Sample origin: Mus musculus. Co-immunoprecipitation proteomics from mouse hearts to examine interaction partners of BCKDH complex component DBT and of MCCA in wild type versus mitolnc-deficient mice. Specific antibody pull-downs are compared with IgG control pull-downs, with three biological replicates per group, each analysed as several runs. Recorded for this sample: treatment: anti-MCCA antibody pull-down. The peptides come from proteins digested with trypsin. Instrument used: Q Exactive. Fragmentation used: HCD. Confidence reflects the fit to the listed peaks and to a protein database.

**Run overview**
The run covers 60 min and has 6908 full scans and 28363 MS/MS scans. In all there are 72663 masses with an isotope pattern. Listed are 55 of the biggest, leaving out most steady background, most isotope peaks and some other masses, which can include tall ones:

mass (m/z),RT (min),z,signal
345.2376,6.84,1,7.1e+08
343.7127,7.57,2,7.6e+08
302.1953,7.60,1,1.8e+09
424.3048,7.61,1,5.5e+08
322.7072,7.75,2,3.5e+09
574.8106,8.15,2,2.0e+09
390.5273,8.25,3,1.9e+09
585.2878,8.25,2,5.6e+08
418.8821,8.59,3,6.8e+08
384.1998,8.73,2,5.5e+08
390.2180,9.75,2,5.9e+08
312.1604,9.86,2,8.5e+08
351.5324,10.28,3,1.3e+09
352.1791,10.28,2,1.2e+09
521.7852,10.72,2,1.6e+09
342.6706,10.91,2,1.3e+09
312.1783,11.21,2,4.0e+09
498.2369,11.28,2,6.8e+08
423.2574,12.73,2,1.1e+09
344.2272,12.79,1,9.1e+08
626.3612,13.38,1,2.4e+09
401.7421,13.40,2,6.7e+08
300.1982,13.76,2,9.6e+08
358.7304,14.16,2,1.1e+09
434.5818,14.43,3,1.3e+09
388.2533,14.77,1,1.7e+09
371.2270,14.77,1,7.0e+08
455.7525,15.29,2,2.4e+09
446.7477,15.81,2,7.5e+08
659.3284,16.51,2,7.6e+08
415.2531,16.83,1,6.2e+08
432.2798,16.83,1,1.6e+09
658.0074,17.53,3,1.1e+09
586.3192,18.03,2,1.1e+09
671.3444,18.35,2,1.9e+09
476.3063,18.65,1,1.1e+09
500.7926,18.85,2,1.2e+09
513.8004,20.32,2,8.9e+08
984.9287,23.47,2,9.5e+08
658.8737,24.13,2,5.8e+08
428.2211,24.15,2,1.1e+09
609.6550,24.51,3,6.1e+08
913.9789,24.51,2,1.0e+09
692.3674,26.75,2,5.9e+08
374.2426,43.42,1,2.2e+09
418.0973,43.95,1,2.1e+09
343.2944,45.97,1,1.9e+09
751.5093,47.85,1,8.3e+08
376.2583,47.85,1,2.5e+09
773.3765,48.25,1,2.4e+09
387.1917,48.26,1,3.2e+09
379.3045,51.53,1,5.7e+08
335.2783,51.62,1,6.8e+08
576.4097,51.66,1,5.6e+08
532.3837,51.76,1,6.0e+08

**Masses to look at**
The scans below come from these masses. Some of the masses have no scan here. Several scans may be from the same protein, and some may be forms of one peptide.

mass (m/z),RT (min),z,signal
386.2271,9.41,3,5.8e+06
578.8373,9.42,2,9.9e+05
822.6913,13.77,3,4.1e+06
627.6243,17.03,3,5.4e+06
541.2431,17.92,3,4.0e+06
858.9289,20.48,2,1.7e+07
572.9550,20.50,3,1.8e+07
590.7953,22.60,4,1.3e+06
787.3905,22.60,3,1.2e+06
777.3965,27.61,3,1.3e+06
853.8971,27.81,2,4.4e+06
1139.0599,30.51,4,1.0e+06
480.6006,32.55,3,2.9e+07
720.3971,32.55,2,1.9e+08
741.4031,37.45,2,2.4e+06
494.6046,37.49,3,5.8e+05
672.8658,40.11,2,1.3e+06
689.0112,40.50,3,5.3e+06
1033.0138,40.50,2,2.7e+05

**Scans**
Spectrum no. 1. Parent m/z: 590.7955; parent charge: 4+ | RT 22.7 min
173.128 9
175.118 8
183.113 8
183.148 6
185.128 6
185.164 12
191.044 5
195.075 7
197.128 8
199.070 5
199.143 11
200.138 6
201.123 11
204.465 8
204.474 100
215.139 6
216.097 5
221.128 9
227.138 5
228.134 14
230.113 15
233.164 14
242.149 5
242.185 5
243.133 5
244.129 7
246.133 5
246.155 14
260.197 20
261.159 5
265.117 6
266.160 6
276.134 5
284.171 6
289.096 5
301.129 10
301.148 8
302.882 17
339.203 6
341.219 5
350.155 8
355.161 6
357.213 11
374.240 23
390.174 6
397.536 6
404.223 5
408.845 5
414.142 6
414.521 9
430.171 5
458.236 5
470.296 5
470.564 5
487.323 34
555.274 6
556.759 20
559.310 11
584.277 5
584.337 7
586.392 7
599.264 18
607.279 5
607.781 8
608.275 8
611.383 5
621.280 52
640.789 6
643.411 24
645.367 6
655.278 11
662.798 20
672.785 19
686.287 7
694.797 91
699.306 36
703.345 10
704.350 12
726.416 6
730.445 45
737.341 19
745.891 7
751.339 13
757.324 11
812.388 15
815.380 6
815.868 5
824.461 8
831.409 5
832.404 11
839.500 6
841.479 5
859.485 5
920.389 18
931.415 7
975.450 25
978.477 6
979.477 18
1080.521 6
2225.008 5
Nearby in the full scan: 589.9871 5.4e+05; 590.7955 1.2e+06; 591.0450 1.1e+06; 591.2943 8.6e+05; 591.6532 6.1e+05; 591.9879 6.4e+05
Peptide call: (+26.02)-TREGNDLYHEM(+15.99)IESGVINLK (high)
Protein: ATP synthase F(1) complex catalytic subunit beta, mitochondrial (Atp5f1b, P56480)
Annotated peaks: 260.197 -> y2; 374.240 -> y3; 487.323 -> y4; 586.392 -> y5; 643.411 -> y6; 730.445 -> y7; 859.485 -> y8; 284.171 -> b2; 584.277 -> b5; 699.306 -> b6; 350.155 -> b6++; 812.388 -> b7; 975.450 -> b8; 556.759 -> b9++; 621.280 -> b10++; 414.521 -> b10+++; 694.797 -> b11++; 751.339 -> b12++; 815.868 -> b13++; 242.185 -> y2-H2O; 357.213 -> y3-NH3; 470.296 -> y4-NH3; 841.479 -> y8-H2O; 266.160 -> b2-H2O; 686.287 -> b11-NH3++; 244.129 -> internal SGV; 341.219 -> internal INL; 414.142 -> internal HEM(+15.99); 430.171 -> internal YHE

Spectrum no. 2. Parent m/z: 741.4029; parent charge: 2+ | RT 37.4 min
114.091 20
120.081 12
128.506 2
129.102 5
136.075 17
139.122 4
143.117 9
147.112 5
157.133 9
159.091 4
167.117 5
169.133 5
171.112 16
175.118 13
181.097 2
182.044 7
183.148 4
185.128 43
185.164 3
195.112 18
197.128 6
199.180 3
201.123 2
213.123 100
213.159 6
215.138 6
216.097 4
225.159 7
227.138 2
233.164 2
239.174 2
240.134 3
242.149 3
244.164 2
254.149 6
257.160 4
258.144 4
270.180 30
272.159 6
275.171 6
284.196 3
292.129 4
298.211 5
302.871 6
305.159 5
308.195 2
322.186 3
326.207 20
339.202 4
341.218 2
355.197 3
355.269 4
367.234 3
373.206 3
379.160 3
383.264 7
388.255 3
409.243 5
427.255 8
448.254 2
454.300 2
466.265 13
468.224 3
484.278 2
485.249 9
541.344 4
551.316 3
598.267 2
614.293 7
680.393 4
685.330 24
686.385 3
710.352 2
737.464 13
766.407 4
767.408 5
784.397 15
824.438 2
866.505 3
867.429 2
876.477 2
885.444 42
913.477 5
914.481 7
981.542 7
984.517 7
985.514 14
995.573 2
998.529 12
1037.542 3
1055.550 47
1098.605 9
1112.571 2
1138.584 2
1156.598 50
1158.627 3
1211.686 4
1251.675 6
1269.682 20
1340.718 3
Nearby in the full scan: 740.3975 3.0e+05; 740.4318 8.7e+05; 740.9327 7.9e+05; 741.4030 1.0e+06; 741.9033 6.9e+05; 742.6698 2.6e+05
Peptide call: (+42.01)-VALTGLTVAEYFR (high)
Protein: ATP synthase F(1) complex catalytic subunit beta, mitochondrial (Atp5f1b, P56480)
Annotated peaks: 175.118 -> y1; 322.186 -> y2; 485.249 -> y3; 614.293 -> y4; 685.330 -> y5; 784.397 -> y6; 885.444 -> y7; 998.529 -> y8; 1055.550 -> y9; 1156.598 -> y10; 1269.682 -> y11; 1340.718 -> y12; 213.123 -> b2; 326.207 -> b3; 427.255 -> b4; 484.278 -> b5; 305.159 -> y2-NH3; 468.224 -> y3-NH3; 867.429 -> y7-H2O; 1037.542 -> y9-H2O; 1138.584 -> y10-H2O; 1251.675 -> y11-H2O; 195.112 -> b2-H2O; 308.195 -> b3-H2O; 409.243 -> b4-H2O; 466.265 -> b5-H2O; 680.393 -> b7-H2O; 114.091 -> a1; 185.128 -> a2; 298.211 -> a3; 143.117 -> internal GL-CO; 171.112 -> internal GL; 197.128 -> internal LT-H2O; 201.123 -> internal TV; 215.138 -> internal LT; 254.149 -> internal LTG-H2O; 272.159 -> internal LTG; 373.206 -> internal TGLT; 120.081 -> imm. F; 136.075 -> imm. Y

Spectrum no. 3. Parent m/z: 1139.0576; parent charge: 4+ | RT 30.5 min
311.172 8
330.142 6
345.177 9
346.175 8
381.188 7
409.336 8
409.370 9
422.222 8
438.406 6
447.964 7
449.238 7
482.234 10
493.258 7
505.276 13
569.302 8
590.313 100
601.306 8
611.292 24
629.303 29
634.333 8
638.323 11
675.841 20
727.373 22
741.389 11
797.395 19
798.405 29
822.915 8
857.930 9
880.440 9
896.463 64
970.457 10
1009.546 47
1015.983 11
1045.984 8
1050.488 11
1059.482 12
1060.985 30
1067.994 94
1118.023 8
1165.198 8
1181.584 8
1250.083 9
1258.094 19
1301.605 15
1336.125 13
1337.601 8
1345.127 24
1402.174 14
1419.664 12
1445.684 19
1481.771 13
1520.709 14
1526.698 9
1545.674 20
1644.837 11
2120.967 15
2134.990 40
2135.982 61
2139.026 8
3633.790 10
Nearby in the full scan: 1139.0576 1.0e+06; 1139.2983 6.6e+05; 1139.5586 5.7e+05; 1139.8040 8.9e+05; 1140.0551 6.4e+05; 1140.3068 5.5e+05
Peptide call: none found

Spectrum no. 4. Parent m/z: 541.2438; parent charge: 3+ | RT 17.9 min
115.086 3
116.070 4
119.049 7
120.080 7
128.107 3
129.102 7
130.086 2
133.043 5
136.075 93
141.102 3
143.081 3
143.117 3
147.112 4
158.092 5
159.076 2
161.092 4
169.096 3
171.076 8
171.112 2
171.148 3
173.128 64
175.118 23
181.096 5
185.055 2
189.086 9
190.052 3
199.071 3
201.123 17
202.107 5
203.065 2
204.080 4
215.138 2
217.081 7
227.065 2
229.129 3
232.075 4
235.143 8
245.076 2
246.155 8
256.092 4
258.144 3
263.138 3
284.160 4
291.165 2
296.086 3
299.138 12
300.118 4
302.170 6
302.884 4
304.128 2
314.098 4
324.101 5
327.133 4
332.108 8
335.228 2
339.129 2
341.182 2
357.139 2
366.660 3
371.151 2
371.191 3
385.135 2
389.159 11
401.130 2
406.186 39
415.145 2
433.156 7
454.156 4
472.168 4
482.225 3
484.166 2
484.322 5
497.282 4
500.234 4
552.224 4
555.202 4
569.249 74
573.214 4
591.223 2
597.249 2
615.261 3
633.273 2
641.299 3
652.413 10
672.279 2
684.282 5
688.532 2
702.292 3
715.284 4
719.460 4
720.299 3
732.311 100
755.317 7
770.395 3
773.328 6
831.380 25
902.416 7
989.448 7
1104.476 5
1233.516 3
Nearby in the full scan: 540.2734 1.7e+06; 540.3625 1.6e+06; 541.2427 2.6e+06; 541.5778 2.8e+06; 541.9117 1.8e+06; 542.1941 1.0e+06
Peptide call: not identified

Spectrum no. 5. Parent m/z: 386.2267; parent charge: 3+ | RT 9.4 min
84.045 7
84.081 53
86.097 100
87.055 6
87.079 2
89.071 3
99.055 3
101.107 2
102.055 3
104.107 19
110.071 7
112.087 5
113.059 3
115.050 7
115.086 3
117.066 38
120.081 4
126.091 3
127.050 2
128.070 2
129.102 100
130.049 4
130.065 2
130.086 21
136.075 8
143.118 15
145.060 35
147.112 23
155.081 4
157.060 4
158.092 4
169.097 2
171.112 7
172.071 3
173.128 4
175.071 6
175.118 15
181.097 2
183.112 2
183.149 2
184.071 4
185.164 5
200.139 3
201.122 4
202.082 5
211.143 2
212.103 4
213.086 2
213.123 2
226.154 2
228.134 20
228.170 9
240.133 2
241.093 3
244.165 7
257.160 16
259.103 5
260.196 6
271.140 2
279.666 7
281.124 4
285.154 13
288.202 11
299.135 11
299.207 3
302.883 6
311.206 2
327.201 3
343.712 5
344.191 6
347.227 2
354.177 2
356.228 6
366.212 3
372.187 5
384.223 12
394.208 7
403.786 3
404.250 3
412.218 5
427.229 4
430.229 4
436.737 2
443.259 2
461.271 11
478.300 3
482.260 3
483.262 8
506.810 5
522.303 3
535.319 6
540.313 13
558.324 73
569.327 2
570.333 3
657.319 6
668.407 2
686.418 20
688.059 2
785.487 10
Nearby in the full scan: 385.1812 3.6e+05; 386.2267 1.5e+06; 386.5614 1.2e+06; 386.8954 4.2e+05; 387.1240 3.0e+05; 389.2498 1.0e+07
Peptide call: SGGGLVKPGGSLK (very high)
Protein: Igh protein (Igh-VJ558, Q99KA4)
Annotated peaks: 147.112 -> y1; 260.196 -> y2; 347.227 -> y3; 404.250 -> y4; 461.271 -> y5; 558.324 -> y6; 279.666 -> y6++; 686.418 -> y7; 343.712 -> y7++; 785.487 -> y8; 478.300 -> y10++; 506.810 -> y11++; 535.319 -> y12++; 145.060 -> b2; 202.082 -> b3; 259.103 -> b4; 372.187 -> b5; 129.102 -> y1-H2O; 130.086 -> y1-NH3; 443.259 -> y5-H2O; 540.313 -> y6-H2O; 668.407 -> y7-H2O; 127.050 -> b2-H2O; 184.071 -> b3-H2O; 241.093 -> b4-H2O; 354.177 -> b5-H2O; 117.066 -> a2; 344.191 -> a5; 87.055 -> internal GG-CO; 115.050 -> internal GG; 143.118 -> internal GL-CO; 155.081 -> internal PG; 171.112 -> internal GL; 172.071 -> internal GGG; 173.128 -> internal SL-CO; 183.112 -> internal SL-H2O; 201.122 -> internal SL; 212.103 -> internal PGG; 226.154 -> internal KP; 228.134 -> internal GGL; 228.170 -> internal VK; 285.154 -> internal GGGL; 299.135 -> internal PGGS; 327.201 -> internal GGLV; 412.218 -> internal PGGSL; 84.081 -> imm. K-NH3; 86.097 -> imm. L/I; 101.107 -> imm. K

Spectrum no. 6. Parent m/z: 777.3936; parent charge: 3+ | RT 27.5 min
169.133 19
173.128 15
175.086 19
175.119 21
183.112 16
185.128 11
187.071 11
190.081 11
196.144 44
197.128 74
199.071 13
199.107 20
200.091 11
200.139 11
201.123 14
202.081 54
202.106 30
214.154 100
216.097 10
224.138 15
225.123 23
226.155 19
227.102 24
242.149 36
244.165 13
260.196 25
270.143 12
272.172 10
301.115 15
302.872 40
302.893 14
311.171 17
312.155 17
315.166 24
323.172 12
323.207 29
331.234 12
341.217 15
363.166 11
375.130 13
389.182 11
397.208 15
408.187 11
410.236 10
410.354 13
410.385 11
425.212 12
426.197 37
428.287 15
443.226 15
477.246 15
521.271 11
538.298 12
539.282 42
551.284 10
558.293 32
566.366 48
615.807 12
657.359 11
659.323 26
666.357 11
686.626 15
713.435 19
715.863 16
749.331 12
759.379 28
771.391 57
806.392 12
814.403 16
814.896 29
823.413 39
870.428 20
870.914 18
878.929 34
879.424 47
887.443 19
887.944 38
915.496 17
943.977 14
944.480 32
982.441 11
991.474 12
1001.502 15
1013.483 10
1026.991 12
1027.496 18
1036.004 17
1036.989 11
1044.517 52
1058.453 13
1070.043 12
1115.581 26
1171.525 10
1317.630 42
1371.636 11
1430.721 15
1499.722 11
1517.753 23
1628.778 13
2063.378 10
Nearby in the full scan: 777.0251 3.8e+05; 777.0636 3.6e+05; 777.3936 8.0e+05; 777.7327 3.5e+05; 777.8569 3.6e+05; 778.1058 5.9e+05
Peptide call: QISNLQQSISDAEQRGENALK selected as M+1 (high)
Protein: Keratin, type II cytoskeletal 1 (KRT1, P04264, Homo sapiens) (or a close relative), a common contaminant
Annotated peaks: 260.196 -> y2; 331.234 -> y3; 915.496 -> y8; 1115.581 -> y10; 558.293 -> y10++; 615.807 -> y11++; 1317.630 -> y12; 659.323 -> y12++; 1430.721 -> y13; 715.863 -> y13++; 1517.753 -> y14; 759.379 -> y14++; 823.413 -> y15++; 887.443 -> y16++; 943.977 -> y17++; 1044.517 -> y19++; 242.149 -> b2; 443.226 -> b4; 1628.778 -> y15-NH3; 814.403 -> y15-H2O++; 814.896 -> y15-NH3++; 878.929 -> y16-NH3++; 1036.004 -> y19-NH3++; 224.138 -> b2-H2O; 225.123 -> b2-NH3; 311.171 -> b3-H2O; 312.155 -> b3-NH3; 425.212 -> b4-H2O; 426.197 -> b4-NH3; 538.298 -> b5-H2O; 539.282 -> b5-NH3; 666.357 -> b6-H2O; 1026.991 -> b19-NH3++; 214.154 -> a2; 771.391 -> p-NH3+++; 173.128 -> internal IS-CO; 183.112 -> internal IS-H2O; 185.128 -> internal AL; 187.071 -> internal DA; 201.123 -> internal IS; 202.081 -> internal SN; 216.097 -> internal QS; 301.115 -> internal GEN; 315.166 -> internal ISN; 879.424 -> y16-NH3++ isotope; 887.944 -> y16++ isotope; 944.480 -> y17++ isotope; 1027.496 -> b19-NH3++ isotope

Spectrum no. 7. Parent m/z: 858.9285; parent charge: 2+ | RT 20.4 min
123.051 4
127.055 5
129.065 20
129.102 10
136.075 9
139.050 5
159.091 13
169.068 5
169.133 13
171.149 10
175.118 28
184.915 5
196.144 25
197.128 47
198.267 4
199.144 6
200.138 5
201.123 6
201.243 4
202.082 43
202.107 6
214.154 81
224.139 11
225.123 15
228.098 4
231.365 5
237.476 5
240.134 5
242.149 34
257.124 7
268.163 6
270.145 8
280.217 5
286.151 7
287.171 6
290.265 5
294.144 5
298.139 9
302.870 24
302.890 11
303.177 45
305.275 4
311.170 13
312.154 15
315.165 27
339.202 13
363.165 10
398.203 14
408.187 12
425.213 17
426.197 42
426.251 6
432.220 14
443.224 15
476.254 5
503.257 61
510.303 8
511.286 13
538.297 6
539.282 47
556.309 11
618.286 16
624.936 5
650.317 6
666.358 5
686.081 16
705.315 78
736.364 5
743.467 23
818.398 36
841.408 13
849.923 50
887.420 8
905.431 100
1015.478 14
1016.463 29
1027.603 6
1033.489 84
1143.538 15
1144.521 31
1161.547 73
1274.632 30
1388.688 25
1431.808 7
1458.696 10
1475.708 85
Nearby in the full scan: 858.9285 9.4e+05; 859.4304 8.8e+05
Peptide call: QISNLQQSISDAEQR (very high)
Protein: Keratin, type II cytoskeletal 1 (KRT1, P04264, Homo sapiens) (or a close relative), a common contaminant
Annotated peaks: 175.118 -> y1; 303.177 -> y2; 432.220 -> y3; 503.257 -> y4; 618.286 -> y5; 705.315 -> y6; 818.398 -> y7; 905.431 -> y8; 1033.489 -> y9; 1161.547 -> y10; 1274.632 -> y11; 1475.708 -> y13; 242.149 -> b2; 443.224 -> b4; 556.309 -> b5; 286.151 -> y2-NH3; 887.420 -> y8-H2O; 1015.478 -> y9-H2O; 1016.463 -> y9-NH3; 1143.538 -> y10-H2O; 1144.521 -> y10-NH3; 224.139 -> b2-H2O; 225.123 -> b2-NH3; 311.170 -> b3-H2O; 312.154 -> b3-NH3; 425.213 -> b4-H2O; 426.197 -> b4-NH3; 538.297 -> b5-H2O; 539.282 -> b5-NH3; 666.358 -> b6-H2O; 214.154 -> a2; 849.923 -> p-H2O++; 201.123 -> internal IS; 202.082 -> internal SN; 257.124 -> internal QQ; 315.165 -> internal ISN

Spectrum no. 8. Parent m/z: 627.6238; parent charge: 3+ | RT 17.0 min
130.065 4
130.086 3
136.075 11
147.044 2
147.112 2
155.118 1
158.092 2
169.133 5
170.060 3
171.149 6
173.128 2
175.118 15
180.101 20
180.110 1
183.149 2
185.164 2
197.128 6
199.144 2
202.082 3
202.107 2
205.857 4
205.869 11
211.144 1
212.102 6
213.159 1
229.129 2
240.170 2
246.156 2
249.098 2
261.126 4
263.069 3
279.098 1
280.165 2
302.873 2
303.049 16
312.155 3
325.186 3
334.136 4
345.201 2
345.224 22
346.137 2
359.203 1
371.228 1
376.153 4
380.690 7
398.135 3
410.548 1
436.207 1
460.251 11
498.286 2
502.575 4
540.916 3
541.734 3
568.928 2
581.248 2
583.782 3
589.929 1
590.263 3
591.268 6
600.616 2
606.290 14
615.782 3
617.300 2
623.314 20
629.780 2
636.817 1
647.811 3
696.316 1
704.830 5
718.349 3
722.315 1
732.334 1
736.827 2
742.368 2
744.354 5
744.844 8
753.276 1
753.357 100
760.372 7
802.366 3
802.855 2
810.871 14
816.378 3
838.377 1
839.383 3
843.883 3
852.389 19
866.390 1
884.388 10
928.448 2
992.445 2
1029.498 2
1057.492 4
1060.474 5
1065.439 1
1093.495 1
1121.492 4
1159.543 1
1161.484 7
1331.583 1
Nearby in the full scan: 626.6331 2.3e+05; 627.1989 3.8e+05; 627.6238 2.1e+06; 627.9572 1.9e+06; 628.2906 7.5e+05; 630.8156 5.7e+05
Peptide call: none found

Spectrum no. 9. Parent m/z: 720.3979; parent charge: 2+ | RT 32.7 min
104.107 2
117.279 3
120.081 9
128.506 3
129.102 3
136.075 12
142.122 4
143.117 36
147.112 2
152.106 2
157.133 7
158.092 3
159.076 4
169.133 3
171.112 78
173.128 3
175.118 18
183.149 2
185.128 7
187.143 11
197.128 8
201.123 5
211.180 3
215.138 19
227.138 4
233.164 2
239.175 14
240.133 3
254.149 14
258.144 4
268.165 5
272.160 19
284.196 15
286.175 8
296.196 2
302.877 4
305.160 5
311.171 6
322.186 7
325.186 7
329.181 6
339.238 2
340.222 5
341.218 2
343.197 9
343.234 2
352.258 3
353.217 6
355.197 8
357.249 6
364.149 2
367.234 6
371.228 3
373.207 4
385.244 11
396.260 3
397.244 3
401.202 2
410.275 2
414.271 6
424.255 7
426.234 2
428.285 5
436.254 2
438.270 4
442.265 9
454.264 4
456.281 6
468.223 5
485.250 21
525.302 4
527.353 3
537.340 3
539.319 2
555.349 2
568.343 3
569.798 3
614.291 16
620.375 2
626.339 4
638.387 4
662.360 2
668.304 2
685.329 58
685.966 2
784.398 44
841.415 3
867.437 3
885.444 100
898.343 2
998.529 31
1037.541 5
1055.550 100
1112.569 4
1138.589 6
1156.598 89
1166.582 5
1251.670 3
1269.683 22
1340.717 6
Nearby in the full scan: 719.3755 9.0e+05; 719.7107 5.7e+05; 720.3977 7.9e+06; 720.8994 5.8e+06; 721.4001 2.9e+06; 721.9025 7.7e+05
Relative to scan 2, this peptide measures about 42.01 Da lighter. Shared peaks include that scan's y5, y6, y7, y8, y9, y10, y11 and y12. Shifted by that mass: that scan's b2 to 171.112, b3 to 284.196, b4 to 385.244, b5 to 442.265.
Peptide call: VALTGLTVAEYFR (very high)
Protein: ATP synthase F(1) complex catalytic subunit beta, mitochondrial (Atp5f1b, P56480)
Annotated peaks: 175.118 -> y1; 322.186 -> y2; 485.250 -> y3; 614.291 -> y4; 685.329 -> y5; 784.398 -> y6; 885.444 -> y7; 998.529 -> y8; 1055.550 -> y9; 1156.598 -> y10; 1269.683 -> y11; 1340.717 -> y12; 171.112 -> b2; 284.196 -> b3; 385.244 -> b4; 442.265 -> b5; 555.349 -> b6; 158.092 -> y1-NH3; 305.160 -> y2-NH3; 468.223 -> y3-NH3; 668.304 -> y5-NH3; 867.437 -> y7-H2O; 1037.541 -> y9-H2O; 1138.589 -> y10-H2O; 569.798 -> y10-H2O++; 1251.670 -> y11-H2O; 626.339 -> y11-H2O++; 367.234 -> b4-H2O; 424.255 -> b5-H2O; 537.340 -> b6-H2O; 638.387 -> b7-H2O; 143.117 -> a2; 357.249 -> a4; 414.271 -> a5; 527.353 -> a6; 157.133 -> internal AL-CO; 159.076 -> internal TG; 173.128 -> internal TV-CO; 185.128 -> internal AL; 187.143 -> internal LT-CO; 197.128 -> internal LT-H2O; 201.123 -> internal TV; 215.138 -> internal LT; 254.149 -> internal LTG-H2O; 268.165 -> internal ALT-H2O; 272.160 -> internal LTG; 286.175 -> internal ALT; 343.197 -> internal ALTG; 364.149 -> internal AEY; 371.228 -> internal GLTV; 373.207 -> internal TGLT; 401.202 -> internal TVAE; 120.081 -> imm. F; 136.075 -> imm. Y

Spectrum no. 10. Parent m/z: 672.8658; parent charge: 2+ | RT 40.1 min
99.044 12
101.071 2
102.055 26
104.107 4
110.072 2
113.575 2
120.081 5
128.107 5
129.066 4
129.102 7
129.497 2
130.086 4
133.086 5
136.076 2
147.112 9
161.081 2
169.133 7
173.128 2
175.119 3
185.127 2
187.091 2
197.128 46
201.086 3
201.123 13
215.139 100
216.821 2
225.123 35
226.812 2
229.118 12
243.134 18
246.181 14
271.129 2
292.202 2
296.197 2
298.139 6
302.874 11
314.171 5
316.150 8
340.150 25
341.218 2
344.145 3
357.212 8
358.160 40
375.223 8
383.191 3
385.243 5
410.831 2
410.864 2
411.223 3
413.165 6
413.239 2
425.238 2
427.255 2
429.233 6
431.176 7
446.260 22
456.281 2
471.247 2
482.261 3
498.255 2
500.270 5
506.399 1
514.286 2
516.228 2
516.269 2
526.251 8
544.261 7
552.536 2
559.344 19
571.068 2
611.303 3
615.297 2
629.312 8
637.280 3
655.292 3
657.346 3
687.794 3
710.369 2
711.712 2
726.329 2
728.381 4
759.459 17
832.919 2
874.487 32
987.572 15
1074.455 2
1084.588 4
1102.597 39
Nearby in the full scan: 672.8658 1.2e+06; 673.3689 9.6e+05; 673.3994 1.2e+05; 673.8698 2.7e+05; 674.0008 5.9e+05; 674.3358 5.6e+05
Peptide call: (+42.01)-SLDLDSIIAEVK (high)
Protein: Keratin, type II cytoskeletal 1 (KRT1, P04264, Homo sapiens) (or a close relative), a common contaminant
Annotated peaks: 147.112 -> y1; 246.181 -> y2; 375.223 -> y3; 446.260 -> y4; 559.344 -> y5; 759.459 -> y7; 874.487 -> y8; 987.572 -> y9; 1102.597 -> y10; 243.134 -> b2; 358.160 -> b3; 471.247 -> b4; 129.102 -> y1-H2O; 130.086 -> y1-NH3; 357.212 -> y3-H2O; 429.233 -> y4-NH3; 1084.588 -> y10-H2O; 225.123 -> b2-H2O; 340.150 -> b3-H2O; 655.292 -> b6-H2O; 102.055 -> a1; 215.139 -> a2; 173.128 -> internal SI-CO; 185.127 -> internal IA; 201.086 -> internal AE; 201.123 -> internal SI; 229.118 -> internal LD; 298.139 -> internal LDS-H2O; 314.171 -> internal IAE; 316.150 -> internal LDS; 344.145 -> internal DLD; 385.243 -> internal SIIA; 413.239 -> internal IAEV; 427.255 -> internal IIAE; 431.176 -> internal DLDS

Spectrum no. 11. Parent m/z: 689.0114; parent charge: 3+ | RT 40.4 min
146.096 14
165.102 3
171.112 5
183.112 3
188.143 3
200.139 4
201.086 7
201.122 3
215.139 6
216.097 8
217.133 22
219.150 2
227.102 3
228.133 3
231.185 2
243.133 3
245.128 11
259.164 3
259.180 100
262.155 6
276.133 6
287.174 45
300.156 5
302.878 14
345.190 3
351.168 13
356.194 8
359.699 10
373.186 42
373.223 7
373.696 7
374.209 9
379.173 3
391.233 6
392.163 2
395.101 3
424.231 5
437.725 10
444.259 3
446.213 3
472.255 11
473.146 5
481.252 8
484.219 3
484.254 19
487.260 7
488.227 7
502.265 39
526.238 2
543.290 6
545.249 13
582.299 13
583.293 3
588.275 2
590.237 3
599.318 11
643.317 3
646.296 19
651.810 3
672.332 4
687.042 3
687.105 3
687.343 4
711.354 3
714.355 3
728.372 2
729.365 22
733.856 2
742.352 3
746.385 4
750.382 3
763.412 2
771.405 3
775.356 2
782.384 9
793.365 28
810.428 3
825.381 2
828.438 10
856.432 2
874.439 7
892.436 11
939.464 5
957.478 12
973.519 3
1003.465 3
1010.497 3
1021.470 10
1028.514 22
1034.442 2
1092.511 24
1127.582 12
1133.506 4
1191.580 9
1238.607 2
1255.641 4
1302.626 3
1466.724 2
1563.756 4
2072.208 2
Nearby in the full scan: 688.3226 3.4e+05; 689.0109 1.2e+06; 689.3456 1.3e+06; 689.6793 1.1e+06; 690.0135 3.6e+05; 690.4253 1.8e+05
Peptide call: (+26.02)-FLSQPFQVAEVFTGHM(+15.99)GK (high)
Protein: ATP synthase F(1) complex catalytic subunit beta, mitochondrial (Atp5f1b, P56480)
Annotated peaks: 351.168 -> y3; 488.227 -> y4; 545.249 -> y5; 646.296 -> y6; 793.365 -> y7; 892.436 -> y8; 1021.470 -> y9; 1092.511 -> y10; 1191.580 -> y11; 733.856 -> y13++; 1563.756 -> y14; 782.384 -> y14++; 287.174 -> b2; 374.209 -> b3; 502.265 -> b4; 599.318 -> b5; 746.385 -> b6; 874.439 -> b7; 973.519 -> b8; 424.231 -> y4-CH4SO; 481.252 -> y5-CH4SO; 582.299 -> y6-CH4SO; 775.356 -> y7-H2O; 828.438 -> y8-CH4SO; 957.478 -> y9-CH4SO; 1003.465 -> y9-H2O; 1028.514 -> y10-CH4SO; 1127.582 -> y11-CH4SO; 651.810 -> y12-NH3++; 750.382 -> y14-CH4SO++; 356.194 -> b3-H2O; 484.254 -> b4-H2O; 728.372 -> b6-H2O; 729.365 -> b6-NH3; 856.432 -> b7-H2O; 1255.641 -> b11-NH3; 146.096 -> a1; 259.180 -> a2; 171.112 -> internal VA; 183.112 -> internal LS-H2O; 200.139 -> internal QV-CO; 201.086 -> internal AE; 201.122 -> internal LS; 216.097 -> internal SQ; 217.133 -> internal PF-CO; 228.133 -> internal QV; 245.128 -> internal PF; 276.133 -> internal FQ; 300.156 -> internal VAE; 373.186 -> internal QPF; 472.255 -> internal PFQV; 543.290 -> internal PFQVA; 672.332 -> internal PFQVAE

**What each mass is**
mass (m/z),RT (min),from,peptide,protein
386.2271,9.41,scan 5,SGGGLVKPGGSLK,Igh-VJ558
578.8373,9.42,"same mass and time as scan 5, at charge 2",SGGGLVKPGGSLK,Igh-VJ558
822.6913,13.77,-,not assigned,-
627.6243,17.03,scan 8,not assigned,-
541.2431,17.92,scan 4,not assigned,-
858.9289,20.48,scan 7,QISNLQQSISDAEQR,"KRT1 of Homo sapiens (or a close relative), a contaminant"
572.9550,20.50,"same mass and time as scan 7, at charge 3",QISNLQQSISDAEQR,"KRT1 of Homo sapiens (or a close relative), a contaminant"
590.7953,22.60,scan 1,(+26.02)-TREGNDLYHEM(+15.99)IESGVINLK,Atp5f1b
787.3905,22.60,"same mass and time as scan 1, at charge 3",(+26.02)-TREGNDLYHEM(+15.99)IESGVINLK,Atp5f1b
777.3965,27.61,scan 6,QISNLQQSISDAEQRGENALK selected as M+1,"KRT1 of Homo sapiens (or a close relative), a contaminant"
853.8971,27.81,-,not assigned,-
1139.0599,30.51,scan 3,not assigned,-
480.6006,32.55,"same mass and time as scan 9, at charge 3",VALTGLTVAEYFR,Atp5f1b
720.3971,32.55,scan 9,VALTGLTVAEYFR,Atp5f1b
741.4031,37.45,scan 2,(+42.01)-VALTGLTVAEYFR,Atp5f1b
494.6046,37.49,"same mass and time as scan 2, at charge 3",(+42.01)-VALTGLTVAEYFR,Atp5f1b
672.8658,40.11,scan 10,(+42.01)-SLDLDSIIAEVK,"KRT1 of Homo sapiens (or a close relative), a contaminant"
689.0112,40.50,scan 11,(+26.02)-FLSQPFQVAEVFTGHM(+15.99)GK,Atp5f1b
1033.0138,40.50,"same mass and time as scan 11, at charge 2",(+26.02)-FLSQPFQVAEVFTGHM(+15.99)GK,Atp5f1b

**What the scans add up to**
- Scans 1, 2, 9 and 11: 3 peptides of ATP synthase F(1) complex catalytic subunit beta, mitochondrial (Atp5f1b, P56480). These scans cover residues 240-259, 282-294 and 463-480 of its 529 residues.
- Scans 6, 7 and 10: 3 peptides of Keratin, type II cytoskeletal 1 (KRT1, P04264, Homo sapiens), a common contaminant. These scans cover residues 344-355 and 418-438 of its 644 residues. 1 of the peptides could also come from a close relative.